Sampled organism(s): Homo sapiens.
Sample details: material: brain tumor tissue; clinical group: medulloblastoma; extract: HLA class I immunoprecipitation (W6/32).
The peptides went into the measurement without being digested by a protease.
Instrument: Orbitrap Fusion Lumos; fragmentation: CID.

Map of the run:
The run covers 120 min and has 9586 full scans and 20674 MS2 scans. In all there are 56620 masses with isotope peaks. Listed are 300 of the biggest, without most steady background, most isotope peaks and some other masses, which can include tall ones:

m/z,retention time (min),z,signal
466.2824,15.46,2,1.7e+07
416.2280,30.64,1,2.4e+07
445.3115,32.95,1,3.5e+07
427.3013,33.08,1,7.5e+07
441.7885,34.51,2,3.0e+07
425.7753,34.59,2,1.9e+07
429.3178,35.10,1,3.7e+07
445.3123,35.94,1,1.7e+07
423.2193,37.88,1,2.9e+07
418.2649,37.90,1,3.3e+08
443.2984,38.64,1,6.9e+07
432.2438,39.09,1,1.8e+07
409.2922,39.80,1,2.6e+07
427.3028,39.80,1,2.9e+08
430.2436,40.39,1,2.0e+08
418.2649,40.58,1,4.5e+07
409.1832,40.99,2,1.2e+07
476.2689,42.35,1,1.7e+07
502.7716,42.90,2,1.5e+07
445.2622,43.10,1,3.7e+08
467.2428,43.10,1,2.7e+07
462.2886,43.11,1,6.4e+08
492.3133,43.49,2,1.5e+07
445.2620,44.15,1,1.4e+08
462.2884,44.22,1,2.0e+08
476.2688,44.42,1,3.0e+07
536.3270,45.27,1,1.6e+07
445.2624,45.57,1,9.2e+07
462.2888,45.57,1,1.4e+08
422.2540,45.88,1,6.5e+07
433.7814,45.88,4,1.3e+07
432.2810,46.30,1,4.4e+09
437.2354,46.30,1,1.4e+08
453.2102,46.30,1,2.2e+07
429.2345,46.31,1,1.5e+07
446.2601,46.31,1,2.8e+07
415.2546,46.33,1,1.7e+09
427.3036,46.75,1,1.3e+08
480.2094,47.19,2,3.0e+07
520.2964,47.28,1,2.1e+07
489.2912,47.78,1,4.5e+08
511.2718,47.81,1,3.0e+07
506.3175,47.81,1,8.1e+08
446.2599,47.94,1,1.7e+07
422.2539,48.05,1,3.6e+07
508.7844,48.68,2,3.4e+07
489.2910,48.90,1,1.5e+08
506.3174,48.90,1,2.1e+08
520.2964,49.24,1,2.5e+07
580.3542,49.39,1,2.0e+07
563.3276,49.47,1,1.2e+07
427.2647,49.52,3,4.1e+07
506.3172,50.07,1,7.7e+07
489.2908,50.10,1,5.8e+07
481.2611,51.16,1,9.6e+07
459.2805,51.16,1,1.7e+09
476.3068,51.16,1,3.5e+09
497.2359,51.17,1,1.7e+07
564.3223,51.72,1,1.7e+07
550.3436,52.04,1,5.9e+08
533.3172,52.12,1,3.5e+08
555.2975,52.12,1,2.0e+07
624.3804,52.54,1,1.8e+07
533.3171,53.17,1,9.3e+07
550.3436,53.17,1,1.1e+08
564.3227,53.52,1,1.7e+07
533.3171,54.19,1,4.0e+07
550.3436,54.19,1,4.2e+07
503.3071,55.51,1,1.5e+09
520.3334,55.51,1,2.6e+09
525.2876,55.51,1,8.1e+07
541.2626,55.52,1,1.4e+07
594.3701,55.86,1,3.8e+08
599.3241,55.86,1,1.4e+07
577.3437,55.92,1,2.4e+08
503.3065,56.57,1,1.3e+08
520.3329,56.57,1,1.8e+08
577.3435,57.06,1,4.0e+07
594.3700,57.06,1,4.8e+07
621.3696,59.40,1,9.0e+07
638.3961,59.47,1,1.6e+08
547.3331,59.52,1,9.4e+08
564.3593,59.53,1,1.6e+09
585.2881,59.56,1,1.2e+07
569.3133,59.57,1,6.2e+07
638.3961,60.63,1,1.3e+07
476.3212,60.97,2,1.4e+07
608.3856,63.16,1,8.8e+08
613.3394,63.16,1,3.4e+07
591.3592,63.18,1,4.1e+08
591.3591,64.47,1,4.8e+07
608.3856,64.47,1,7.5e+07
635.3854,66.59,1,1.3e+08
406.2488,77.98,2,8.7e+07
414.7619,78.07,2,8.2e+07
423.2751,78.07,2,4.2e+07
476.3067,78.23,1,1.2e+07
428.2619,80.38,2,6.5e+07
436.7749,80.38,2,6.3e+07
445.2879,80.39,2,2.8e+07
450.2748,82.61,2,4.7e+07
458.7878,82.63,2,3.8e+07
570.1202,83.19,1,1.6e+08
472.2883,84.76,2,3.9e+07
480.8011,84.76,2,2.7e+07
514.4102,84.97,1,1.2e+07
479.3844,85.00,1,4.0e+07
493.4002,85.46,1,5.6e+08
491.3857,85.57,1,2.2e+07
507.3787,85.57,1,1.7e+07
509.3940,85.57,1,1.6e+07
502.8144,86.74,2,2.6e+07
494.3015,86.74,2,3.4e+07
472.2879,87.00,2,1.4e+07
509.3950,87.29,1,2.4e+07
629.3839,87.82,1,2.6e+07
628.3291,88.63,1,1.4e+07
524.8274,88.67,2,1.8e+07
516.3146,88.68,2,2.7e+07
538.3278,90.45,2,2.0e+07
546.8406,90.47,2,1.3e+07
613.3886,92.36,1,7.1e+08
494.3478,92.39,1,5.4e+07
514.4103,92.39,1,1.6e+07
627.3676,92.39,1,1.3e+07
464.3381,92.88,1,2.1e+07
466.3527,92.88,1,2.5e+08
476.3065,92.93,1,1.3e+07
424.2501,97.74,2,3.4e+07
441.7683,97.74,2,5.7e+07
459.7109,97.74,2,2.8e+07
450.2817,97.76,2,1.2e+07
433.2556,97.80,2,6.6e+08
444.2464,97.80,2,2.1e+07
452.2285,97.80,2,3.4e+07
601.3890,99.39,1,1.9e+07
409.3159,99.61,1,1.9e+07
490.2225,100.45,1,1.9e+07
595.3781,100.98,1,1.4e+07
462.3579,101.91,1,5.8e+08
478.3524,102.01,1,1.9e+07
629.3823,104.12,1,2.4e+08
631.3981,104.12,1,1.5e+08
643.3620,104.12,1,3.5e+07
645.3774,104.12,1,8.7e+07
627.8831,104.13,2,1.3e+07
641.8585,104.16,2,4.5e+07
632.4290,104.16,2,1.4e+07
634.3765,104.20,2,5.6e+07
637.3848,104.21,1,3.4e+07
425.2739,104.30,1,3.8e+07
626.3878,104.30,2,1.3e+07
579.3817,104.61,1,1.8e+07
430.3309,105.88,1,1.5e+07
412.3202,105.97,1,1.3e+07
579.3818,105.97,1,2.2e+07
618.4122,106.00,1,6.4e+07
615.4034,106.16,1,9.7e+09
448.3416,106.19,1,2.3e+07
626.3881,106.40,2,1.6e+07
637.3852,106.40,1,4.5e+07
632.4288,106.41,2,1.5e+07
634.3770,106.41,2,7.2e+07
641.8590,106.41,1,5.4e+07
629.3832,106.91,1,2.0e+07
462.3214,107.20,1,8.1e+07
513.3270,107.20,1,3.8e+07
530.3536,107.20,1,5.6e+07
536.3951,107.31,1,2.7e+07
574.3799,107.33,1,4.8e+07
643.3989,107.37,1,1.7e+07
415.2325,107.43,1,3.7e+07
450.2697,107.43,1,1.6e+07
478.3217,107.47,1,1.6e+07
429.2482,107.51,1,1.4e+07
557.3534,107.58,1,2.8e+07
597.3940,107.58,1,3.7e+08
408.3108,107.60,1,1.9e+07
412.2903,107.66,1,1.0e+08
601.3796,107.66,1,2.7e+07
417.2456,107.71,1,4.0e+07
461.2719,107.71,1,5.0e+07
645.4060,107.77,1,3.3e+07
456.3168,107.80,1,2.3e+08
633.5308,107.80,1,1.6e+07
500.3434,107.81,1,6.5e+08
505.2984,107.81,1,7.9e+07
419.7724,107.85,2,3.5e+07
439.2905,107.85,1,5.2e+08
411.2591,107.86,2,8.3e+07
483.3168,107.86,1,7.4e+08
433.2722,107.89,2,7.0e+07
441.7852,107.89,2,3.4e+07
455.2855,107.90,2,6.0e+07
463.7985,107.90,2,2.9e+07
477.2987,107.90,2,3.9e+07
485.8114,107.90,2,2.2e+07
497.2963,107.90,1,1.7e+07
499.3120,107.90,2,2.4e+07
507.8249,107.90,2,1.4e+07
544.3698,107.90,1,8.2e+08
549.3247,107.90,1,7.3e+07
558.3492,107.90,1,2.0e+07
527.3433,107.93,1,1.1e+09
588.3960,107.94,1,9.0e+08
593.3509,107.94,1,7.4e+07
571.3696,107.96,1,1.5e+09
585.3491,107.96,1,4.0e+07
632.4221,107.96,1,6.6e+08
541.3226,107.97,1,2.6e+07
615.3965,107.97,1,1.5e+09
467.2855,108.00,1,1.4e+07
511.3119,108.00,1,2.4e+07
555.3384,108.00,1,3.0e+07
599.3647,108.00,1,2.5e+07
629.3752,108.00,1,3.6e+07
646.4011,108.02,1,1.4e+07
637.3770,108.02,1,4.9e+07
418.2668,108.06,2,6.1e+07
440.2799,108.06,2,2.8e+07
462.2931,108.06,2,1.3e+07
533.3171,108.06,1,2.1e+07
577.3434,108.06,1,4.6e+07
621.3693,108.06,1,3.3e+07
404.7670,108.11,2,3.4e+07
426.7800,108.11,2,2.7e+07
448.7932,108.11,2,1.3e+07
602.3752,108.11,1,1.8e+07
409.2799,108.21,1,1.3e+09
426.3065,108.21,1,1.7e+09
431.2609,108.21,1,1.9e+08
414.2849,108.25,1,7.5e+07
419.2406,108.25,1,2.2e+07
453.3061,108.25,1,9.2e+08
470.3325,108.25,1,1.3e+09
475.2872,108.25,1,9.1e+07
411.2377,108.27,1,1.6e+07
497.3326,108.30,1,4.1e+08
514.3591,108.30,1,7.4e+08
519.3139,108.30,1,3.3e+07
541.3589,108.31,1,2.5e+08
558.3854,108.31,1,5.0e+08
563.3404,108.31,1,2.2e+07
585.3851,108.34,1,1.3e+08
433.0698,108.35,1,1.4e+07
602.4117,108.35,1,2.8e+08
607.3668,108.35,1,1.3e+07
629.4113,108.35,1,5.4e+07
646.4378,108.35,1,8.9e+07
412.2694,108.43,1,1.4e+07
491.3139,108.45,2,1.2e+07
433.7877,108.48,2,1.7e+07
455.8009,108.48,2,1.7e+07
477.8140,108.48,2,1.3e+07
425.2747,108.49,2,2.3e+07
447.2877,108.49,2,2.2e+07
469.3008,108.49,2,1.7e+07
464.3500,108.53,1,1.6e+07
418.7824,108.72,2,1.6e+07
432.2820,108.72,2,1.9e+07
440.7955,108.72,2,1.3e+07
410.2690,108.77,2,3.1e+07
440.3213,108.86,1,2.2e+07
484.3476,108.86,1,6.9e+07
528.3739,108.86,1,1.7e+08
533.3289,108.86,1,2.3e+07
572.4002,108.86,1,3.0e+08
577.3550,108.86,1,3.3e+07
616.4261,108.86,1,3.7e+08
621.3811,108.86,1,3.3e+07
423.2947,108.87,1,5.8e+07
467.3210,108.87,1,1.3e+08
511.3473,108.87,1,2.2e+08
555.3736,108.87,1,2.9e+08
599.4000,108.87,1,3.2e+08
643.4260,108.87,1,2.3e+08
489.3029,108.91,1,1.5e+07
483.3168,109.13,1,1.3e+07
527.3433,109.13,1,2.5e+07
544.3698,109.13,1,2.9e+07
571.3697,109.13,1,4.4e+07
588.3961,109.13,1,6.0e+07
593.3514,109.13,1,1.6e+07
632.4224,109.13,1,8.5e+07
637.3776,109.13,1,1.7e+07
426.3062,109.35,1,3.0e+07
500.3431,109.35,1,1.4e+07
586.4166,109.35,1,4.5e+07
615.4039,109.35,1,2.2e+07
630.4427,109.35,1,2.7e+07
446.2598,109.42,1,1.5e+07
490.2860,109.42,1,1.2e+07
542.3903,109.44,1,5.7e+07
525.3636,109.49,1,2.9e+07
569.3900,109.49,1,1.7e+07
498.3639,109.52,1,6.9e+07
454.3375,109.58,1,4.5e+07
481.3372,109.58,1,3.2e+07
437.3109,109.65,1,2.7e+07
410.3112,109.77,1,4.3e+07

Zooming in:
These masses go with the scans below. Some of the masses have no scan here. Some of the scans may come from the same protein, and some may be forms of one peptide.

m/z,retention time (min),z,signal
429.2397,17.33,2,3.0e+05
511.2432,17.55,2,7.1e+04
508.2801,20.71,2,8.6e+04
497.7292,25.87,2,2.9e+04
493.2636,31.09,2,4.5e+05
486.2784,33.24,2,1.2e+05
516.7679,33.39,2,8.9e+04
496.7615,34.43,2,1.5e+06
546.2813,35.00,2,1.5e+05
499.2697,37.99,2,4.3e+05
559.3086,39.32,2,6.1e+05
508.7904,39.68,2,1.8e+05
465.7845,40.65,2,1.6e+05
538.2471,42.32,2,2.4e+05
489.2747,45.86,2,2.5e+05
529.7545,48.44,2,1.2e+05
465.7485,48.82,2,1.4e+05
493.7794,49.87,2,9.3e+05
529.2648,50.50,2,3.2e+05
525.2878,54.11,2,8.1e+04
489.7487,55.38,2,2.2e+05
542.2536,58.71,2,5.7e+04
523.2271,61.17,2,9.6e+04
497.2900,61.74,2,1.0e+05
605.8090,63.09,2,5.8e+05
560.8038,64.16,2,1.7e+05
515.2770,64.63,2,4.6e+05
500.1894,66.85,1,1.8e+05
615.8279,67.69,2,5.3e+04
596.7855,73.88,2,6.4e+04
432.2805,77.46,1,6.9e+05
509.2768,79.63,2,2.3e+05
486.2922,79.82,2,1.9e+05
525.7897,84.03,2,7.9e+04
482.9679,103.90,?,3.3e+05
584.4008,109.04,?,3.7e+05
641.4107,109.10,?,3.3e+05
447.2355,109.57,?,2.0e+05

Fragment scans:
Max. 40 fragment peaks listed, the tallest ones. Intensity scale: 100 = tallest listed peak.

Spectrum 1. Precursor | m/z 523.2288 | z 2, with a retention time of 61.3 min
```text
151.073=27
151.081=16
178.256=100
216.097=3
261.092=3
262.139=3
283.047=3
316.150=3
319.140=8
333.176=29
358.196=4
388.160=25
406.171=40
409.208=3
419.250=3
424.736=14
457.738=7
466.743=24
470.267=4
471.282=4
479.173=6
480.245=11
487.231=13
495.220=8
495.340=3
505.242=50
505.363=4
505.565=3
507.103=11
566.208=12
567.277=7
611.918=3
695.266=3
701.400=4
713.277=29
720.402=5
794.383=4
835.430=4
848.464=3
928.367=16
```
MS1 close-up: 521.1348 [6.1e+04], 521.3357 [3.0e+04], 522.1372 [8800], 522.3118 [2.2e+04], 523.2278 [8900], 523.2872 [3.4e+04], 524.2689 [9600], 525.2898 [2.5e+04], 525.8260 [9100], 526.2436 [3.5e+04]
ID: SEFDSFSQV (confident)
Fragment assignments: 316.150 = y3-NH3, 333.176 = y3, 479.173 = b4, 480.245 = y4, 566.208 = b5, 567.277 = y5, 695.266 = b6-H2O, 713.277 = b6, 928.367 = b8

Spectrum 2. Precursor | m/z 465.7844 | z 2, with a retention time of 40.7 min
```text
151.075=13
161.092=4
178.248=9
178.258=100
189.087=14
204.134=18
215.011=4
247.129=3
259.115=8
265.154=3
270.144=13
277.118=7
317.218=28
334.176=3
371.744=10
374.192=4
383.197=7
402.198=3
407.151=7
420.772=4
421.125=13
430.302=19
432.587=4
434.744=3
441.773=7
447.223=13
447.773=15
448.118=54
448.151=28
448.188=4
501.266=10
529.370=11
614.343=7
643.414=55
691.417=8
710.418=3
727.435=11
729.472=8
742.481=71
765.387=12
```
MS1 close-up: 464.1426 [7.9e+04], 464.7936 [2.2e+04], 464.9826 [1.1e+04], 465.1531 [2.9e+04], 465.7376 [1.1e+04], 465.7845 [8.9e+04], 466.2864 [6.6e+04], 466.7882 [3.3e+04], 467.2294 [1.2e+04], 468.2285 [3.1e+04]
ID: STVNVILGK (confident)
Fragment assignments: 161.092 = a2, 189.087 = b2, 204.134 = y2, 270.144 = b3-H2O, 317.218 = y3, 371.744 = y7²⁺, 402.198 = b4, 430.302 = y4, 501.266 = b5, 529.370 = y5, 614.343 = b6, 643.414 = y6, 727.435 = b7, 742.481 = y7

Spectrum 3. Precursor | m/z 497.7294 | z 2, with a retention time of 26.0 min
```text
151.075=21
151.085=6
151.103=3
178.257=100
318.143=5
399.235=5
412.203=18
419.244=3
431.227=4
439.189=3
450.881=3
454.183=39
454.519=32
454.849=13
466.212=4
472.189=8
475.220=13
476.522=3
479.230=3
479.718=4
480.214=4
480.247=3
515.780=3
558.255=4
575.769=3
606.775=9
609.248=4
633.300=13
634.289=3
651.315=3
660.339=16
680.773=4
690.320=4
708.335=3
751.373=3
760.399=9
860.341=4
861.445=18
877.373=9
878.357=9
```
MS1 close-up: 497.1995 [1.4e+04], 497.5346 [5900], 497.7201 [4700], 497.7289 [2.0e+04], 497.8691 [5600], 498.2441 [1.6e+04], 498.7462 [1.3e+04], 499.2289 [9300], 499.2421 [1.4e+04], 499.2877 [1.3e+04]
ID: VTANTM[+15.9949]ENV (leaning)
Fragment assignments: 609.248 = y5, 634.289 = b6, 860.341 = b8-NH3, 877.373 = b8, 878.357 = y8-NH3

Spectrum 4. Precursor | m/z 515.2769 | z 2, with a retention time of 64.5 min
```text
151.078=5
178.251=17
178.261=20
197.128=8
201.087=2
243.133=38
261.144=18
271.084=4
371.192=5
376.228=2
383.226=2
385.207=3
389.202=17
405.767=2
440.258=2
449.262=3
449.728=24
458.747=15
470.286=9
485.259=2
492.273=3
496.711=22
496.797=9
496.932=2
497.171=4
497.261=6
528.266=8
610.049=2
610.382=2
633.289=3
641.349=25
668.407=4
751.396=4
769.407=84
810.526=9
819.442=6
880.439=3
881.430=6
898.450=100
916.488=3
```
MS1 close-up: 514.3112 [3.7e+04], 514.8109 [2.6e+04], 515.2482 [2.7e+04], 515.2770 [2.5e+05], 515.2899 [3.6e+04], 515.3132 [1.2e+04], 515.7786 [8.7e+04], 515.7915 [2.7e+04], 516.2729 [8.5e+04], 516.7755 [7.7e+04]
ID: LPTDTLQEL (confident)
Fragment assignments: 243.133 = y2-H2O, 261.144 = y2, 371.192 = y3-H2O, 389.202 = y3, 485.259 = y4-NH3, 528.266 = b5, 641.349 = b6, 751.396 = b7-H2O, 769.407 = b7, 880.439 = b8-H2O, 881.430 = b8-NH3, 898.450 = b8

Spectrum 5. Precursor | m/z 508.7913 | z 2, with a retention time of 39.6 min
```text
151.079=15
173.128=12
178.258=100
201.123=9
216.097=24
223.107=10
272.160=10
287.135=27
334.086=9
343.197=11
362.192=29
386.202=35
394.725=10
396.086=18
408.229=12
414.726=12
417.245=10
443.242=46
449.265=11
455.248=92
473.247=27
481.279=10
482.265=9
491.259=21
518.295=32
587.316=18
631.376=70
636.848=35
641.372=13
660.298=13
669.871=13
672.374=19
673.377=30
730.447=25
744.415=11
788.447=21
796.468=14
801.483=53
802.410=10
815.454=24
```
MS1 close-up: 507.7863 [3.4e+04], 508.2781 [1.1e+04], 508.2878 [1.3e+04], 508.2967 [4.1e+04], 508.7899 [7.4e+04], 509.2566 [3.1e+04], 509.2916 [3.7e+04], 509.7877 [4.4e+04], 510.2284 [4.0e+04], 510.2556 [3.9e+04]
ID: SQAVITERL (confident)
Fragment assignments: 216.097 = b2, 287.135 = b3, 386.202 = b4, 417.245 = y3, 443.242 = b8²⁺, 481.279 = b5-H2O, 482.265 = b5-NH3, 518.295 = y4, 631.376 = y5, 730.447 = y6, 801.483 = y7

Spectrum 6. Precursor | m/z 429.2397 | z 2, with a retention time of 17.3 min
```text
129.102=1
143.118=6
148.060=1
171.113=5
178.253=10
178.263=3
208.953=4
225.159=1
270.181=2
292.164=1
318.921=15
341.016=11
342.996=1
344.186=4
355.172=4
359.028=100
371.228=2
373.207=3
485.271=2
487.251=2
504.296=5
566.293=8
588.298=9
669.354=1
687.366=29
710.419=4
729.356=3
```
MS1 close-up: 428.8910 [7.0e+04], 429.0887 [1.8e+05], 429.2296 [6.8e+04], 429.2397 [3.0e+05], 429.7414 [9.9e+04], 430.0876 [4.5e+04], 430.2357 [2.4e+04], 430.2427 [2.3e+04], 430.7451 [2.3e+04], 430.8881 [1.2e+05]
ID: AVVTNPKE (fairly confident)
Fragment assignments: 143.118 = a2, 148.060 = y1, 171.113 = b2, 270.181 = b3, 344.186 = y6²⁺, 371.228 = b4, 373.207 = y3, 485.271 = b5, 487.251 = y4, 588.298 = y5, 669.354 = y6-H2O, 687.366 = y6, 710.419 = b7

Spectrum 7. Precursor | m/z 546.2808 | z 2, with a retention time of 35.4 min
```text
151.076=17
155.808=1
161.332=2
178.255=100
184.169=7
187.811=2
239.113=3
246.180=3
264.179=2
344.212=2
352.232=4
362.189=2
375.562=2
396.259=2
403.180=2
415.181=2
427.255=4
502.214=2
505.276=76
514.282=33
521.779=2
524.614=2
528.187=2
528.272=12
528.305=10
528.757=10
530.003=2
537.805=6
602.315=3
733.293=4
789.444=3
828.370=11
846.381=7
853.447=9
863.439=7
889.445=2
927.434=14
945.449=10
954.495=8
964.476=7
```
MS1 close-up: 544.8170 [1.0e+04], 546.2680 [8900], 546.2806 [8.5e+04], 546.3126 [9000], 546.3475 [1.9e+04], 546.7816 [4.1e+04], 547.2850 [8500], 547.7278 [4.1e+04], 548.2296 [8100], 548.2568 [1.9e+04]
ID: HTM[+15.9949]EFALVK (confident)
Fragment assignments: 239.113 = b2, 246.180 = y2, 514.282 = p-CH4SO²⁺, 733.293 = b6, 789.444 = y7-CH4SO, 828.370 = b7-H2O, 846.381 = b7, 853.447 = y7, 927.434 = b8-H2O, 945.449 = b8, 954.495 = y8

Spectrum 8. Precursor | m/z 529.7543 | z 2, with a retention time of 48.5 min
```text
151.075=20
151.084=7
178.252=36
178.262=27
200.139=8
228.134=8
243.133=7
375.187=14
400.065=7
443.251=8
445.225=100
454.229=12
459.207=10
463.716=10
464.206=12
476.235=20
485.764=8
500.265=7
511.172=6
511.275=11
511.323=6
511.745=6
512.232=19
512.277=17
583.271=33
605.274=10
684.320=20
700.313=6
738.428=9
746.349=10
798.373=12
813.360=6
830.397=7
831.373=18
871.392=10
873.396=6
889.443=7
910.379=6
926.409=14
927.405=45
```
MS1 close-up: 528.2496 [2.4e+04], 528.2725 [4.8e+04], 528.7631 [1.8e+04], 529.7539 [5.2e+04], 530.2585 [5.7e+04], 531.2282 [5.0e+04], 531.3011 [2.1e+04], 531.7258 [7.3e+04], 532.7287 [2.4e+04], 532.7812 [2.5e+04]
ID: NLPEETNEL (confident)
Fragment assignments: 200.139 = a2, 228.134 = b2, 243.133 = y2-H2O, 375.187 = y3, 454.229 = b4, 459.207 = y4-NH3, 476.235 = y4, 583.271 = b5, 605.274 = y5, 684.320 = b6, 813.360 = y7-H2O, 831.373 = y7, 910.379 = b8-NH3, 927.405 = b8

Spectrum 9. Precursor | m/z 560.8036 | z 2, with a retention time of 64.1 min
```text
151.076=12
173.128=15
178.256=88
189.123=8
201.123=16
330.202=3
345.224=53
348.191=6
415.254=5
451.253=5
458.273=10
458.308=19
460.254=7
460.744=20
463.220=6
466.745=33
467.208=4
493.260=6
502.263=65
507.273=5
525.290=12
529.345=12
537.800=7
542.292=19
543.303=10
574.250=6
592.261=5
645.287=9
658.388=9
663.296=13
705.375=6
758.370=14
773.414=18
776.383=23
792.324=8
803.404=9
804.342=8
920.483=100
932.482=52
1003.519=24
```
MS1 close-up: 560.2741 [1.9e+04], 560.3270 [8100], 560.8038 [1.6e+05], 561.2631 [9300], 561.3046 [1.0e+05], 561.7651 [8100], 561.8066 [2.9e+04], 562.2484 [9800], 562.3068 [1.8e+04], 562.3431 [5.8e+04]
ID: TVFDEAIRAV (confident)
Fragment assignments: 173.128 = a2, 189.123 = y2, 201.123 = b2, 345.224 = y3, 348.191 = b3, 458.308 = y4, 460.744 = y8²⁺, 463.220 = b4, 466.745 = b8²⁺, 493.260 = b9-H2O²⁺, 502.263 = b9²⁺, 529.345 = y5, 574.250 = b5-H2O, 592.261 = b5, 645.287 = b6-H2O, 658.388 = y6, 663.296 = b6, 758.370 = b7-H2O, 773.414 = y7, 776.383 = b7, 920.483 = y8, 932.482 = b8, 1003.519 = b9

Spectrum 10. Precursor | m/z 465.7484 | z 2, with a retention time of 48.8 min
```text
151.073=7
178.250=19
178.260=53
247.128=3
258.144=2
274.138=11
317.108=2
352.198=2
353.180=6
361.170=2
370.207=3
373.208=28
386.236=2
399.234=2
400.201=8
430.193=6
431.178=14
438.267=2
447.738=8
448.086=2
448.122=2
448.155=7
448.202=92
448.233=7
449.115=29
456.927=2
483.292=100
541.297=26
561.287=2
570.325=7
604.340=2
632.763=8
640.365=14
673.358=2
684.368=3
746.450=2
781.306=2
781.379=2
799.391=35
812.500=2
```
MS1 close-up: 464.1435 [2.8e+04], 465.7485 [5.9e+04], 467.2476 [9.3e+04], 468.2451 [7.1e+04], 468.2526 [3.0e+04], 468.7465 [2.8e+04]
ID: QVAAISNDL (confident)
Fragment assignments: 247.128 = y2, 317.108 = int(SND), 352.198 = b4-H2O, 353.180 = b4-NH3, 361.170 = y3, 370.207 = b4, 430.193 = y4-H2O, 431.178 = y4-NH3, 448.202 = y4, 483.292 = b5, 561.287 = y5, 570.325 = b6, 684.368 = b7, 781.379 = b8-H2O, 799.391 = b8

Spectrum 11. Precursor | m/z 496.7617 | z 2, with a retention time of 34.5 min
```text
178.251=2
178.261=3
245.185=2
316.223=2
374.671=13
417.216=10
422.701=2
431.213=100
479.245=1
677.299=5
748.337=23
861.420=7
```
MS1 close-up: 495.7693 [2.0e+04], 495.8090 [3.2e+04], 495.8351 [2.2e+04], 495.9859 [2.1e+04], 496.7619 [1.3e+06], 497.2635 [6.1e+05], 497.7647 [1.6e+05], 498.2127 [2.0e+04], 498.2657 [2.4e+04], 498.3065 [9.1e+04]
ID: HPDQAQAIL (fairly confident)
Fragment assignments: 245.185 = y2, 316.223 = y3, 374.671 = b7²⁺, 422.701 = b8-NH3²⁺, 431.213 = b8²⁺, 677.299 = b6, 748.337 = b7, 861.420 = b8

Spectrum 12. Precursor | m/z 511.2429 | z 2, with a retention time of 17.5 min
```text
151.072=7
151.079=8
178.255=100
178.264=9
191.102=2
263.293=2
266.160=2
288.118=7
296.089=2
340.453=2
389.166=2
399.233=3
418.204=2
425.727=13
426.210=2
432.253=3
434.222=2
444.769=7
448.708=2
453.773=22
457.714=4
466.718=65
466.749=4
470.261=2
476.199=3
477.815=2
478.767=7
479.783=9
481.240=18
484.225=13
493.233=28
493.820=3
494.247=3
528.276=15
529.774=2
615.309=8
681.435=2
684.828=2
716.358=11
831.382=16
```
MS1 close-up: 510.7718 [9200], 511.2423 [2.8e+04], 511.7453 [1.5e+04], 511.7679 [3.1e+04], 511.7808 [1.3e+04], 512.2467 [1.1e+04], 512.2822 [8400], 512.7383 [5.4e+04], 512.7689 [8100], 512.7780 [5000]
ID: REIESTDTA (fairly confident)
Fragment assignments: 191.102 = y2, 288.118 = y3-H2O, 389.166 = y4-H2O, 399.233 = b3, 457.714 = b8-H2O²⁺, 466.718 = b8²⁺, 476.199 = y5-H2O, 528.276 = b4, 615.309 = b5, 716.358 = b6, 831.382 = b7

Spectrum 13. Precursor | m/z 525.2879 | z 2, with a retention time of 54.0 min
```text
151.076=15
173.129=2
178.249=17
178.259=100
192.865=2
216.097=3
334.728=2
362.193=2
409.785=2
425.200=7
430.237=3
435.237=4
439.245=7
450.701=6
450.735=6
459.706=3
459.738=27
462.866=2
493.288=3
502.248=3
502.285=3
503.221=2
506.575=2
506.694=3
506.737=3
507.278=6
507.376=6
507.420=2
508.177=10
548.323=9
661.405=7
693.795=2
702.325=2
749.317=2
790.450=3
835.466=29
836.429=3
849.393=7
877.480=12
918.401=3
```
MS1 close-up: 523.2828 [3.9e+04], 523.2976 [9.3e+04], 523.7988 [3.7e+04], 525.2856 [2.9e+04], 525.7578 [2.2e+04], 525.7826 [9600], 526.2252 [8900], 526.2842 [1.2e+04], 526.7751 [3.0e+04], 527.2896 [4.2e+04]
ID: TASELLM[+15.9949]RL (confident)
Fragment assignments: 430.237 = y7-H2O²⁺, 435.237 = y3, 439.245 = y7²⁺, 450.735 = b8-H2O²⁺, 459.738 = b8²⁺, 493.288 = p-CH4SO²⁺, 502.248 = b5, 548.323 = y4, 661.405 = y5, 790.450 = y6, 877.480 = y7

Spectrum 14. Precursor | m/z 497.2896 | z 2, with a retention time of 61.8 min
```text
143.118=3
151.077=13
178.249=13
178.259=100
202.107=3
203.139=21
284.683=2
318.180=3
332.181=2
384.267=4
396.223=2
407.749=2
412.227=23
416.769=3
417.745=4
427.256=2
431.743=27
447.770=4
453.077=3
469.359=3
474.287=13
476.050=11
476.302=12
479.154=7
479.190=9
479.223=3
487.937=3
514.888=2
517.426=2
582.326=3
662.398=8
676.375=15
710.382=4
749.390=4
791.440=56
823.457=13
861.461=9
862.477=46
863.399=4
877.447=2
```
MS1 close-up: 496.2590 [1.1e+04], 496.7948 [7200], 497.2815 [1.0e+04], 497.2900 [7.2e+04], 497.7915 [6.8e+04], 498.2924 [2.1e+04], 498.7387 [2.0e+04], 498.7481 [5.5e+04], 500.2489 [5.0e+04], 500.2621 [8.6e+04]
ID: GIIQHIEAL (confident)
Fragment assignments: 143.118 = a2, 203.139 = y2, 332.181 = y3, 396.223 = b7²⁺, 427.256 = y4-H2O, 431.743 = b8²⁺, 582.326 = y5, 662.398 = b6, 710.382 = y6, 791.440 = b7, 862.477 = b8

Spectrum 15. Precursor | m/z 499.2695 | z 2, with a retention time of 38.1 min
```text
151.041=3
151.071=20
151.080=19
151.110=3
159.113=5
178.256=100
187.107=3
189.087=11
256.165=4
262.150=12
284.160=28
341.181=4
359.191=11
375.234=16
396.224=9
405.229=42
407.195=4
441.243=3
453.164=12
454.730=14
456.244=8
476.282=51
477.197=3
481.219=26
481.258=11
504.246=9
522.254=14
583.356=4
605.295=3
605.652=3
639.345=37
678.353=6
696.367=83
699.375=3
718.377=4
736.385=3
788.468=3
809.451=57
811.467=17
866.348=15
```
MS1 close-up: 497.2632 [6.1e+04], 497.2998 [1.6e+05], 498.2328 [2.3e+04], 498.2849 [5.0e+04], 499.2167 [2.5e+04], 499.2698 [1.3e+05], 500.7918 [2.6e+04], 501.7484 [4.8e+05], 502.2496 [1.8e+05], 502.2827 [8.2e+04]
ID: STLGYTISR (confident)
Fragment assignments: 189.087 = b2, 262.150 = y2, 284.160 = b3-H2O, 341.181 = b4-H2O, 359.191 = b4, 375.234 = y3, 396.224 = y7-H2O²⁺, 405.229 = y7²⁺, 476.282 = y4, 504.246 = b5-H2O, 522.254 = b5, 605.295 = b6-H2O, 639.345 = y5, 678.353 = y6-H2O, 696.367 = y6, 718.377 = b7-H2O, 736.385 = b7, 809.451 = y7

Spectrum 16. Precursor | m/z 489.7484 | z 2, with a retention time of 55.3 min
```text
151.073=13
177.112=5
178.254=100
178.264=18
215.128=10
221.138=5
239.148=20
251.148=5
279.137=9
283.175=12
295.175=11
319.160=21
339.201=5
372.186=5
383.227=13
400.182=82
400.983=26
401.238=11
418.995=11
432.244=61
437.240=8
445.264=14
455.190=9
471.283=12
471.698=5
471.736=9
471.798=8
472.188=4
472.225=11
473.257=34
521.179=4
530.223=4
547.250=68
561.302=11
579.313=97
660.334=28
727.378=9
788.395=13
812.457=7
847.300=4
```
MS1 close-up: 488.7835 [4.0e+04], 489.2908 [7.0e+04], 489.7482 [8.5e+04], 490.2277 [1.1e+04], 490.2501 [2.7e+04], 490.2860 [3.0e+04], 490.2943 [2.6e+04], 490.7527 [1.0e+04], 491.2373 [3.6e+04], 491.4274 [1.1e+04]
ID: GENVFLQAT (confident)
Fragment assignments: 319.160 = y3, 372.186 = a4, 400.182 = b4, 432.244 = y4, 530.223 = b5-NH3, 547.250 = b5, 561.302 = y5-H2O, 579.313 = y5, 660.334 = b6, 788.395 = b7

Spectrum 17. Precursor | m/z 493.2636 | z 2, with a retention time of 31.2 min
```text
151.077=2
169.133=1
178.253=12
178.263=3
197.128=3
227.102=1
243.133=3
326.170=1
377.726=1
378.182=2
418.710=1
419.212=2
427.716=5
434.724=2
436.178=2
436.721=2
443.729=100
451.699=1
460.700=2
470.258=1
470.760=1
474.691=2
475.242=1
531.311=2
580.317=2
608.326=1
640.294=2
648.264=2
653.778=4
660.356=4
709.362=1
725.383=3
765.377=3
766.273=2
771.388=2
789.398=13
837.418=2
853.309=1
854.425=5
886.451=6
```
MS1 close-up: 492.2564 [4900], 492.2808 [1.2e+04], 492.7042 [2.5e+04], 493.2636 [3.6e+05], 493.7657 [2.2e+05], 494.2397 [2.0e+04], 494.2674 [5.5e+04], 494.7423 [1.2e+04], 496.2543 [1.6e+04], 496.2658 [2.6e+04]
ID: VPEEKAAEL (confident)
Fragment assignments: 169.133 = a2, 197.128 = b2, 227.102 = int(PE), 243.133 = y2-H2O, 326.170 = b3, 418.710 = b8-H2O²⁺, 419.212 = b8-H2O²⁺+i, 427.716 = b8²⁺, 434.724 = y8-H2O²⁺, 443.729 = y8²⁺, 531.311 = y5, 660.356 = y6, 725.383 = b7, 771.388 = y7-H2O, 789.398 = y7, 854.425 = b8, 886.451 = y8

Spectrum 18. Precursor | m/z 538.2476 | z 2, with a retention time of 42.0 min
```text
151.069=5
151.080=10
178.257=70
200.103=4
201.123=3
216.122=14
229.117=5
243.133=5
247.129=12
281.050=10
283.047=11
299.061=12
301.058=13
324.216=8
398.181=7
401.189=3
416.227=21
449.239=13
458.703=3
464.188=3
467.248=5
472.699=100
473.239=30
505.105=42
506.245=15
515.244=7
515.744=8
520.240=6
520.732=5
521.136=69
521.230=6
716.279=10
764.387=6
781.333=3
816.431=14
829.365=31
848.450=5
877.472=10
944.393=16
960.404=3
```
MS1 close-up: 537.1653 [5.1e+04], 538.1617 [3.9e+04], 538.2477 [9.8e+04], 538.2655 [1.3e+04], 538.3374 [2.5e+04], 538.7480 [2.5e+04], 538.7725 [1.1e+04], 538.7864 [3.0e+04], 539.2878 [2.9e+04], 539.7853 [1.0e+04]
ID: YPHNGM[+15.9949]IDL (confident)
Fragment assignments: 229.117 = y2-H2O, 247.129 = y2, 398.181 = b3, 464.188 = b8-NH3²⁺, 472.699 = b8²⁺, 506.245 = p-CH4SO²⁺, 716.279 = b6, 829.365 = b7, 944.393 = b8

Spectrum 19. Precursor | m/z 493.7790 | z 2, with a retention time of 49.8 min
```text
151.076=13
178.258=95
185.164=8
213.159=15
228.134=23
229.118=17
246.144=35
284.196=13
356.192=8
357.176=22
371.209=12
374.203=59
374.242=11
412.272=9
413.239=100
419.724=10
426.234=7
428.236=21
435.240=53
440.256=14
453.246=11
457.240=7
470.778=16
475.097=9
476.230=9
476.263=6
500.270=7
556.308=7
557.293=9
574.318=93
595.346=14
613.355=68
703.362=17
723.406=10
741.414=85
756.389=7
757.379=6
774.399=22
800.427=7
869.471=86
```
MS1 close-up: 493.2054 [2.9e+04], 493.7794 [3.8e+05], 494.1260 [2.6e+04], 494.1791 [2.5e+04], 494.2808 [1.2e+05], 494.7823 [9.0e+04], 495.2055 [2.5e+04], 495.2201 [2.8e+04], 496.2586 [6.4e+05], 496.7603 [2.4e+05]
ID: IVAESLQQV (confident)
Fragment assignments: 185.164 = a2, 213.159 = b2, 228.134 = y2-H2O, 229.118 = y2-NH3, 246.144 = y2, 284.196 = b3, 356.192 = y3-H2O, 357.176 = y3-NH3, 374.203 = y3, 413.239 = b4, 457.240 = int(SLQQ), 500.270 = b5, 556.308 = y5-H2O, 557.293 = y5-NH3, 574.318 = y5, 595.346 = b6-H2O, 613.355 = b6, 703.362 = y6, 723.406 = b7-H2O, 741.414 = b7, 756.389 = y7-H2O, 757.379 = y7-NH3, 774.399 = y7, 869.471 = b8

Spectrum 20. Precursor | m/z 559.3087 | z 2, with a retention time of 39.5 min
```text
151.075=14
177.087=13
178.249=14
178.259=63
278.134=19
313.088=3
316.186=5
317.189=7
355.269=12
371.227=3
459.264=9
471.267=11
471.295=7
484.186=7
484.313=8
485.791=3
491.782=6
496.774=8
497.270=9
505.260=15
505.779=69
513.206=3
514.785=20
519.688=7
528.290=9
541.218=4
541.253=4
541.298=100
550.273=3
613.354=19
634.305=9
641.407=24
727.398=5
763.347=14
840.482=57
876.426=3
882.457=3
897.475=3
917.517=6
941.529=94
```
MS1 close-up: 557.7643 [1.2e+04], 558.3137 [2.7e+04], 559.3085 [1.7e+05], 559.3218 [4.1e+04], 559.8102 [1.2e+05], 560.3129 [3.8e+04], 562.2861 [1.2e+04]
ID: KIIEENITSA (confident)
Fragment assignments: 177.087 = y2, 278.134 = y3, 355.269 = b3, 471.267 = b8²⁺, 484.313 = b4, 505.260 = y5, 505.779 = b9-H2O²⁺, 514.785 = b9²⁺, 613.354 = b5, 634.305 = y6, 727.398 = b6, 763.347 = y7, 840.482 = b7, 876.426 = y8, 941.529 = b8

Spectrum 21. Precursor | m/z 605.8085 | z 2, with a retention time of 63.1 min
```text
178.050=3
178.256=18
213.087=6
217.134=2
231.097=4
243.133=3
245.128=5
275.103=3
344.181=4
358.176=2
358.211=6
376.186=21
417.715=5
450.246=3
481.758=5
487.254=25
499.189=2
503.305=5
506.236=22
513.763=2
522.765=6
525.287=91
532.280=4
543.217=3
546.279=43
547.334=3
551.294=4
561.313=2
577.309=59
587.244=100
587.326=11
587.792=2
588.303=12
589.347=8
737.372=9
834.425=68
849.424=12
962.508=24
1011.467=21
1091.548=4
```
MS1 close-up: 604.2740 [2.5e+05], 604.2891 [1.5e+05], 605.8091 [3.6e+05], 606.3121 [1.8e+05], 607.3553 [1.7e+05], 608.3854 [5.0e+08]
ID: REYGVPFLET (fairly confident)
Fragment assignments: 231.097 = y2-H2O, 344.181 = y3-H2O, 358.211 = int(PFL), 481.758 = b8²⁺, 487.254 = int(PFLE), 506.236 = b4, 546.279 = b9²⁺, 588.303 = y5-H2O, 849.424 = b7, 962.508 = b8, 1091.548 = b9

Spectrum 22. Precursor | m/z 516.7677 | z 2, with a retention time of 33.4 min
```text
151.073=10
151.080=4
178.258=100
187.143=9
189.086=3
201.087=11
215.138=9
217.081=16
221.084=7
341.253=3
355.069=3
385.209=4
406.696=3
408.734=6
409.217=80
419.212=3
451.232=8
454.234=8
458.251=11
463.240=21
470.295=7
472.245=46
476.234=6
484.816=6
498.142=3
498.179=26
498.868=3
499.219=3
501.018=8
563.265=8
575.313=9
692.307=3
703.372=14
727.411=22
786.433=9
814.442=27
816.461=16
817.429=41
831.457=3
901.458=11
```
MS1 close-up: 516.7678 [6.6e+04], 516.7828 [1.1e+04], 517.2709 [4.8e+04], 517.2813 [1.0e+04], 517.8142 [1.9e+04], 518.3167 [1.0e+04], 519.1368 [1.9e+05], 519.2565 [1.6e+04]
ID: SEIQRLSEA (confident)
Fragment assignments: 189.086 = a2, 201.087 = y2-H2O, 217.081 = b2, 408.734 = y7²⁺, 419.212 = y4, 463.240 = b8-H2O²⁺, 472.245 = b8²⁺, 575.313 = y5, 703.372 = y6, 727.411 = b6, 814.442 = b7, 816.461 = y7
Probably co-isolated: KVIESTQDL (2+), giving 341.253 = b3, 470.295 = b4, 476.234 = y4, 563.265 = y5, 692.307 = y6, 786.433 = b7, 901.458 = b8

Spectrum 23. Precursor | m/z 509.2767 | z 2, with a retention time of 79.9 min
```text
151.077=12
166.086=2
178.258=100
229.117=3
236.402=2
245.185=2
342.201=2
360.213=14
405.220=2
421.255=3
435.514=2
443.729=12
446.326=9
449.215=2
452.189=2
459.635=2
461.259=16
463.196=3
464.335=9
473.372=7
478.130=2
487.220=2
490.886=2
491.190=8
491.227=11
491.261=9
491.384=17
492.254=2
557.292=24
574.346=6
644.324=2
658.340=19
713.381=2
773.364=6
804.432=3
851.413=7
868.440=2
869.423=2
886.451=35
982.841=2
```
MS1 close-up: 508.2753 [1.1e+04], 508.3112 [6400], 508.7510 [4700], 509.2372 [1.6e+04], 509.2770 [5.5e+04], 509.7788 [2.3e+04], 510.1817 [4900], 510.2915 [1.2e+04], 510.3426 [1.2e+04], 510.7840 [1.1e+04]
ID: NVTELTDLL (confident)
Fragment assignments: 245.185 = y2, 342.201 = y3-H2O, 360.213 = y3, 461.259 = y4, 557.292 = b5, 574.346 = y5, 658.340 = b6, 773.364 = b7, 804.432 = y7, 868.440 = b8-H2O, 869.423 = b8-NH3, 886.451 = b8

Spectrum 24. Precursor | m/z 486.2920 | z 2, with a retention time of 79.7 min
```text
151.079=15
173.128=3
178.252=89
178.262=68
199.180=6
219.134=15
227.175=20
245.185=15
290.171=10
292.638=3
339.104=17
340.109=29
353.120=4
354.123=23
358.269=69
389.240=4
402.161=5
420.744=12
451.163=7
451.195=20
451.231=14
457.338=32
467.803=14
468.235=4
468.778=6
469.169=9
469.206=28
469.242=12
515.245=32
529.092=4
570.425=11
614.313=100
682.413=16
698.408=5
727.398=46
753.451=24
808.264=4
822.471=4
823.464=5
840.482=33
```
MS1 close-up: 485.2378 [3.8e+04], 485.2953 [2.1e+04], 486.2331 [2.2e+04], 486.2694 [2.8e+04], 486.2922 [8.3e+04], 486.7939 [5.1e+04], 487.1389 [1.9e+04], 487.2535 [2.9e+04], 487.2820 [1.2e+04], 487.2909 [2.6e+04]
ID: GQSEIVILL (confident)
Fragment assignments: 227.175 = y2-H2O, 245.185 = y2, 358.269 = y3, 402.161 = b4, 457.338 = y4, 515.245 = b5, 570.425 = y5, 614.313 = b6, 727.398 = b7, 822.471 = b8-H2O, 840.482 = b8

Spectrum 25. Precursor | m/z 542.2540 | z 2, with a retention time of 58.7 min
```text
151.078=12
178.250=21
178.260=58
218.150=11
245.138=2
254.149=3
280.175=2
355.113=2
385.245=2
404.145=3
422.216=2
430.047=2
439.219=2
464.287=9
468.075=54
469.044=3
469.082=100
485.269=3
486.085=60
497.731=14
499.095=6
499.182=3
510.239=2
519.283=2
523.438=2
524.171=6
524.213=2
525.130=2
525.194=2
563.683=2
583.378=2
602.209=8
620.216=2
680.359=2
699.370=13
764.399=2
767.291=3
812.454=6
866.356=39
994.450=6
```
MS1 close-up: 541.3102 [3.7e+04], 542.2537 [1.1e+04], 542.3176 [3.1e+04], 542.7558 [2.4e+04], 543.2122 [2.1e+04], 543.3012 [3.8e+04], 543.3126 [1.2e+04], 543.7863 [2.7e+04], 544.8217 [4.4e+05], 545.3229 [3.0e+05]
ID: [-17.0265]-QEYSEFVKA (confident)
Fragment assignments: 218.150 = y2, 404.145 = b3, 422.216 = y7²⁺, 464.287 = y4, 497.731 = b8²⁺, 602.209 = b5-H2O, 620.216 = b5, 680.359 = y6, 767.291 = b6, 866.356 = b7, 994.450 = b8

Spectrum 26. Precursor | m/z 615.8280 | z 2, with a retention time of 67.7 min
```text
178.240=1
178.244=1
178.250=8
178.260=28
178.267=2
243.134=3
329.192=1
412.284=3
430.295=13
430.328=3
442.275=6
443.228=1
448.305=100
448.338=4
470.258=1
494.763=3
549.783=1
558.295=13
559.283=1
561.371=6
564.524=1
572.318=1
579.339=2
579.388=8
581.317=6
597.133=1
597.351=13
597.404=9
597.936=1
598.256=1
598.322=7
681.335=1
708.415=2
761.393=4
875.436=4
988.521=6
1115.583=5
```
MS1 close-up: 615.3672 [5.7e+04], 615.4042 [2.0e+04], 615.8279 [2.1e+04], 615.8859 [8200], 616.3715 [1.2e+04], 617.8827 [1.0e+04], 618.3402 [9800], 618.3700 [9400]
ID: LEINFGDLGRP (confident)
Fragment assignments: 243.134 = b2, 329.192 = y3, 442.275 = y4, 470.258 = b4, 494.763 = y9²⁺, 549.783 = b10-NH3²⁺, 558.295 = b10²⁺, 559.283 = y10²⁺, 761.393 = y7, 875.436 = y8, 988.521 = y9, 1115.583 = b10

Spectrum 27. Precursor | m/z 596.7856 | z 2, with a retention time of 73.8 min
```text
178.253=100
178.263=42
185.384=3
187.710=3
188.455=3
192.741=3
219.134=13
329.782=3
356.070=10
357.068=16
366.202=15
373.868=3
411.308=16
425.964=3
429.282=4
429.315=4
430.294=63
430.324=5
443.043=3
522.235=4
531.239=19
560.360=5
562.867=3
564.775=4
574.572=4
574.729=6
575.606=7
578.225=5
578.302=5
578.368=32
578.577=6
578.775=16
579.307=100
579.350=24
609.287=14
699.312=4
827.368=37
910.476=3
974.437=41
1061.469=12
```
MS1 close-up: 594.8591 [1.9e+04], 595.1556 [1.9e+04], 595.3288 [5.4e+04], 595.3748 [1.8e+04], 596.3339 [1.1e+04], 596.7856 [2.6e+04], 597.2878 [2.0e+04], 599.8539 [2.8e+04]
ID: FPNPQDGAFSL (confident)
Fragment assignments: 219.134 = y2, 366.202 = y3, 609.287 = y6, 699.312 = b6, 827.368 = b8, 974.437 = b9, 1061.469 = b10

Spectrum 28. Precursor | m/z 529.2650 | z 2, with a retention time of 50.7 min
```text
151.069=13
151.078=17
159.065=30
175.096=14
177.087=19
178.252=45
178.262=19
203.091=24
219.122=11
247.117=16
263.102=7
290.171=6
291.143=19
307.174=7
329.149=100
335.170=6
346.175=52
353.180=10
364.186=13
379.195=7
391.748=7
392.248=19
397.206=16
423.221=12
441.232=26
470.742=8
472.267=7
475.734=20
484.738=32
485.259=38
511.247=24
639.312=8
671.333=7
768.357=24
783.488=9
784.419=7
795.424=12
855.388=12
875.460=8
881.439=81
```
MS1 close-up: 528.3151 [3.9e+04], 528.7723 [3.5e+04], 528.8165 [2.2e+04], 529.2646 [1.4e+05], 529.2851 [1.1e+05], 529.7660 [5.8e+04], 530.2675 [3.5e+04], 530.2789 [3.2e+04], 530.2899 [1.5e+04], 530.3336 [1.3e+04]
ID: FDKTFEISA (confident)
Fragment assignments: 177.087 = y2, 263.102 = b2, 290.171 = y3, 475.734 = b8-H2O²⁺, 484.738 = b8²⁺, 639.312 = b5, 768.357 = b6, 795.424 = y7, 881.439 = b7

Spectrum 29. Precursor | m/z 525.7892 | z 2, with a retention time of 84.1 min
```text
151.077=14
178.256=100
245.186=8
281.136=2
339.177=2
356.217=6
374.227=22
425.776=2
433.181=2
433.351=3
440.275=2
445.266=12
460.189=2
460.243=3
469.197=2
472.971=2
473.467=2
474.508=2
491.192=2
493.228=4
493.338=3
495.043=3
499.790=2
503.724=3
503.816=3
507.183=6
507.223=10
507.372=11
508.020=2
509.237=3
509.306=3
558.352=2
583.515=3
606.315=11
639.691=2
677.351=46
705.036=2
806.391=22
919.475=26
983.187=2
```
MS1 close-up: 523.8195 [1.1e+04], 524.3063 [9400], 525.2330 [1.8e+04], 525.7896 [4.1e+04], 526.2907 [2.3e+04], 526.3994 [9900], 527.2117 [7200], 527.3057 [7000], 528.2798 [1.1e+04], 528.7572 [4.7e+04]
ID: YVTELAELI (confident)
Fragment assignments: 245.186 = y2, 356.217 = y3-H2O, 374.227 = y3, 445.266 = y4, 493.228 = b4, 558.352 = y5, 606.315 = b5, 677.351 = b6, 806.391 = b7, 919.475 = b8

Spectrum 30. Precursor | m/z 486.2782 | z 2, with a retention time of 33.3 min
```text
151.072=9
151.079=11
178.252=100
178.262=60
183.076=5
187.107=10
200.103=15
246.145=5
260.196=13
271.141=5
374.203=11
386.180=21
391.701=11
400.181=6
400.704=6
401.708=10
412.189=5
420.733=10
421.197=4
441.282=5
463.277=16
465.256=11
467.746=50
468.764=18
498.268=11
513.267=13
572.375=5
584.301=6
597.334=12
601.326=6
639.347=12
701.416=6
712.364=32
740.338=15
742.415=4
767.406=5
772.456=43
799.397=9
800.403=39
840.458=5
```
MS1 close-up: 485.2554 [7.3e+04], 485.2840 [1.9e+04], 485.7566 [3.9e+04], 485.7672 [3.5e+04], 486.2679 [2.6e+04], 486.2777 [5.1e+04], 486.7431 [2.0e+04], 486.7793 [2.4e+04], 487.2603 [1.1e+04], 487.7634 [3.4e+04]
ID: AQAELAQKL (confident)
Fragment assignments: 183.076 = b2-NH3, 200.103 = b2, 260.196 = y2, 271.141 = b3, 400.181 = b4, 420.733 = b8²⁺, 441.282 = y4-H2O, 513.267 = b5, 572.375 = y5, 584.301 = b6, 701.416 = y6, 712.364 = b7, 772.456 = y7, 840.458 = b8

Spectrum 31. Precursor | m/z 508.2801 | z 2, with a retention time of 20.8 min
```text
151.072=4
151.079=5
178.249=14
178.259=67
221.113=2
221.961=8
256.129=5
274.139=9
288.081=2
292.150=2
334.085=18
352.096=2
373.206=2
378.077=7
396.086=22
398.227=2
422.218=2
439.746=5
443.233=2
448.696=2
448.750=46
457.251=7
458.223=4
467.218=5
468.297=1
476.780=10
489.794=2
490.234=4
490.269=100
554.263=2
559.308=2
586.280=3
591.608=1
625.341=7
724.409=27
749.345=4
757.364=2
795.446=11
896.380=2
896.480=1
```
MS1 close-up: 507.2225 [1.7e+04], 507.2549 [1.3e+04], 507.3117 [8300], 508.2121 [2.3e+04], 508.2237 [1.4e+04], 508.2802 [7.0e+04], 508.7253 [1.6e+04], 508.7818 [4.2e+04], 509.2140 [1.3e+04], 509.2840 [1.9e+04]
ID: RTQAPAVATT (confident)
Fragment assignments: 221.113 = y2, 274.139 = y3-H2O, 292.150 = y3, 373.206 = y4-H2O, 398.227 = b8²⁺, 439.746 = b9-H2O²⁺, 448.750 = b9²⁺, 457.251 = b4, 559.308 = y6, 625.341 = b6, 724.409 = b7, 795.446 = b8

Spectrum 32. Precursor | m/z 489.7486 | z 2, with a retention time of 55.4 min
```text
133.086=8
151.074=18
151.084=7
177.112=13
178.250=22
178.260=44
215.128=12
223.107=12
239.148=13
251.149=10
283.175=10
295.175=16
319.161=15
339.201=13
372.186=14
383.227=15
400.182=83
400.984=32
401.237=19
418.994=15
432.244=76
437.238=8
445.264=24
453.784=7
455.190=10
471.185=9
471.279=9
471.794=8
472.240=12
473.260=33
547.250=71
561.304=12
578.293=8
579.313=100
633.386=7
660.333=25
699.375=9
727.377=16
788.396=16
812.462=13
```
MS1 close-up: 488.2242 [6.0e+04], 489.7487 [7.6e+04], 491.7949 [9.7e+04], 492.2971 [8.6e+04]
Same precursor as scan 16 and at about the same time. Recurring here: scan 16's b4, b5, b6, b7, y3, y4 and y5.
ID: GENVFLQAT (confident)
Fragment assignments: 319.161 = y3, 372.186 = a4, 400.182 = b4, 432.244 = y4, 547.250 = b5, 561.304 = y5-H2O, 579.313 = y5, 660.333 = b6, 788.396 = b7

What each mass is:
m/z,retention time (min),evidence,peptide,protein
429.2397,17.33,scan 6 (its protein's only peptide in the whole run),AVVTNPKE,TTR (rests on one peptide)
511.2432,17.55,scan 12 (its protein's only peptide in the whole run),REIESTDTA,EXOC6B (rests on one peptide)
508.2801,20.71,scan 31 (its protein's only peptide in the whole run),RTQAPAVATT,RPS2 (rests on one peptide)
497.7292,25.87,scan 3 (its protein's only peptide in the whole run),VTANTM[+15.9949]ENV (uncertain),"SF1, if the peptide is right (rests on one peptide)"
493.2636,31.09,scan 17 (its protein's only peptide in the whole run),VPEEKAAEL,TBC1D23 (rests on one peptide)
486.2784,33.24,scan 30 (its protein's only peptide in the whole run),AQAELAQKL,N4BP3 (rests on one peptide)
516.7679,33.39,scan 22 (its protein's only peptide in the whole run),SEIQRLSEA,AMOTL2 (rests on one peptide)
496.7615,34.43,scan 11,HPDQAQAIL,SPTBN1
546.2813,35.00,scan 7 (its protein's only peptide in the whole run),HTM[+15.9949]EFALVK,NDN (rests on one peptide)
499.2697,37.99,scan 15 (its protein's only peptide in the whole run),STLGYTISR,DNAJC18 (rests on one peptide)
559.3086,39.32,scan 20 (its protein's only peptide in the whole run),KIIEENITSA,SRPK2 (rests on one peptide)
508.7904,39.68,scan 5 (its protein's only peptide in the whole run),SQAVITERL,ZFP28 (rests on one peptide)
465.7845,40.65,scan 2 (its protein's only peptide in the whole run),STVNVILGK,ADGRF5 (rests on one peptide)
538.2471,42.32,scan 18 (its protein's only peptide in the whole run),YPHNGM[+15.9949]IDL,ATP1B3 (rests on one peptide)
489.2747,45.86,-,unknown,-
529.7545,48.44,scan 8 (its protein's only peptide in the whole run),NLPEETNEL,SNRPA (rests on one peptide)
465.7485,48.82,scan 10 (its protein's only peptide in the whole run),QVAAISNDL,NEFL (rests on one peptide)
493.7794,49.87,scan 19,IVAESLQQV,STAT1
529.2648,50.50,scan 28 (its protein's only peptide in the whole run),FDKTFEISA,SWAP70 (rests on one peptide)
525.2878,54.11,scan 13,TASELLM[+15.9949]RL,SPTBN1
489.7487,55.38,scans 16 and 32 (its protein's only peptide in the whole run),GENVFLQAT,C1QB (rests on one peptide)
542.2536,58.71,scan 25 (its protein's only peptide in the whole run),[-17.0265]-QEYSEFVKA,ARHGAP29 (rests on one peptide)
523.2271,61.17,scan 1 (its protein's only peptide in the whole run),SEFDSFSQV,PAN2 (rests on one peptide)
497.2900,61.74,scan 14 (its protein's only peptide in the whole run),GIIQHIEAL,HSPA12B (rests on one peptide)
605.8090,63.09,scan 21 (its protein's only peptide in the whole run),REYGVPFLET,RAB37 (rests on one peptide)
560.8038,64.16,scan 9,TVFDEAIRAV,RAC1 (or a close relative)
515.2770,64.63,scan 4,LPTDTLQEL,GBP4 (or a close relative)
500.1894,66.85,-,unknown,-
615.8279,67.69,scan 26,LEINFGDLGRP,SERBP1
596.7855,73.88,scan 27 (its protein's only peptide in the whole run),FPNPQDGAFSL,HPS4 (rests on one peptide)
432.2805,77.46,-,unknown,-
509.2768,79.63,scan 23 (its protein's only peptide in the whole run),NVTELTDLL,GBP5 (rests on one peptide)
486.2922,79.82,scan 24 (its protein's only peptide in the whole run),GQSEIVILL,ZFYVE9 (rests on one peptide)
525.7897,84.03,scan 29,YVTELAELI,GBP4
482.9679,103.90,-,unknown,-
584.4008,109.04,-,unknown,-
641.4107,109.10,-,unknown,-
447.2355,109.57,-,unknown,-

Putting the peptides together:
- Scans 4 and 29: 2 peptides of Guanylate-binding protein 4 (GBP4, Q96PP9). These scans cover residues 159-167 and 359-367 of its 640 residues. 1 of the peptides could also come from a close relative.
- Scans 11 and 13: 2 peptides of Spectrin beta chain, non-erythrocytic 1 (SPTBN1, Q01082). These scans cover residues 1026-1034 and 1263-1271 of its 2364 residues.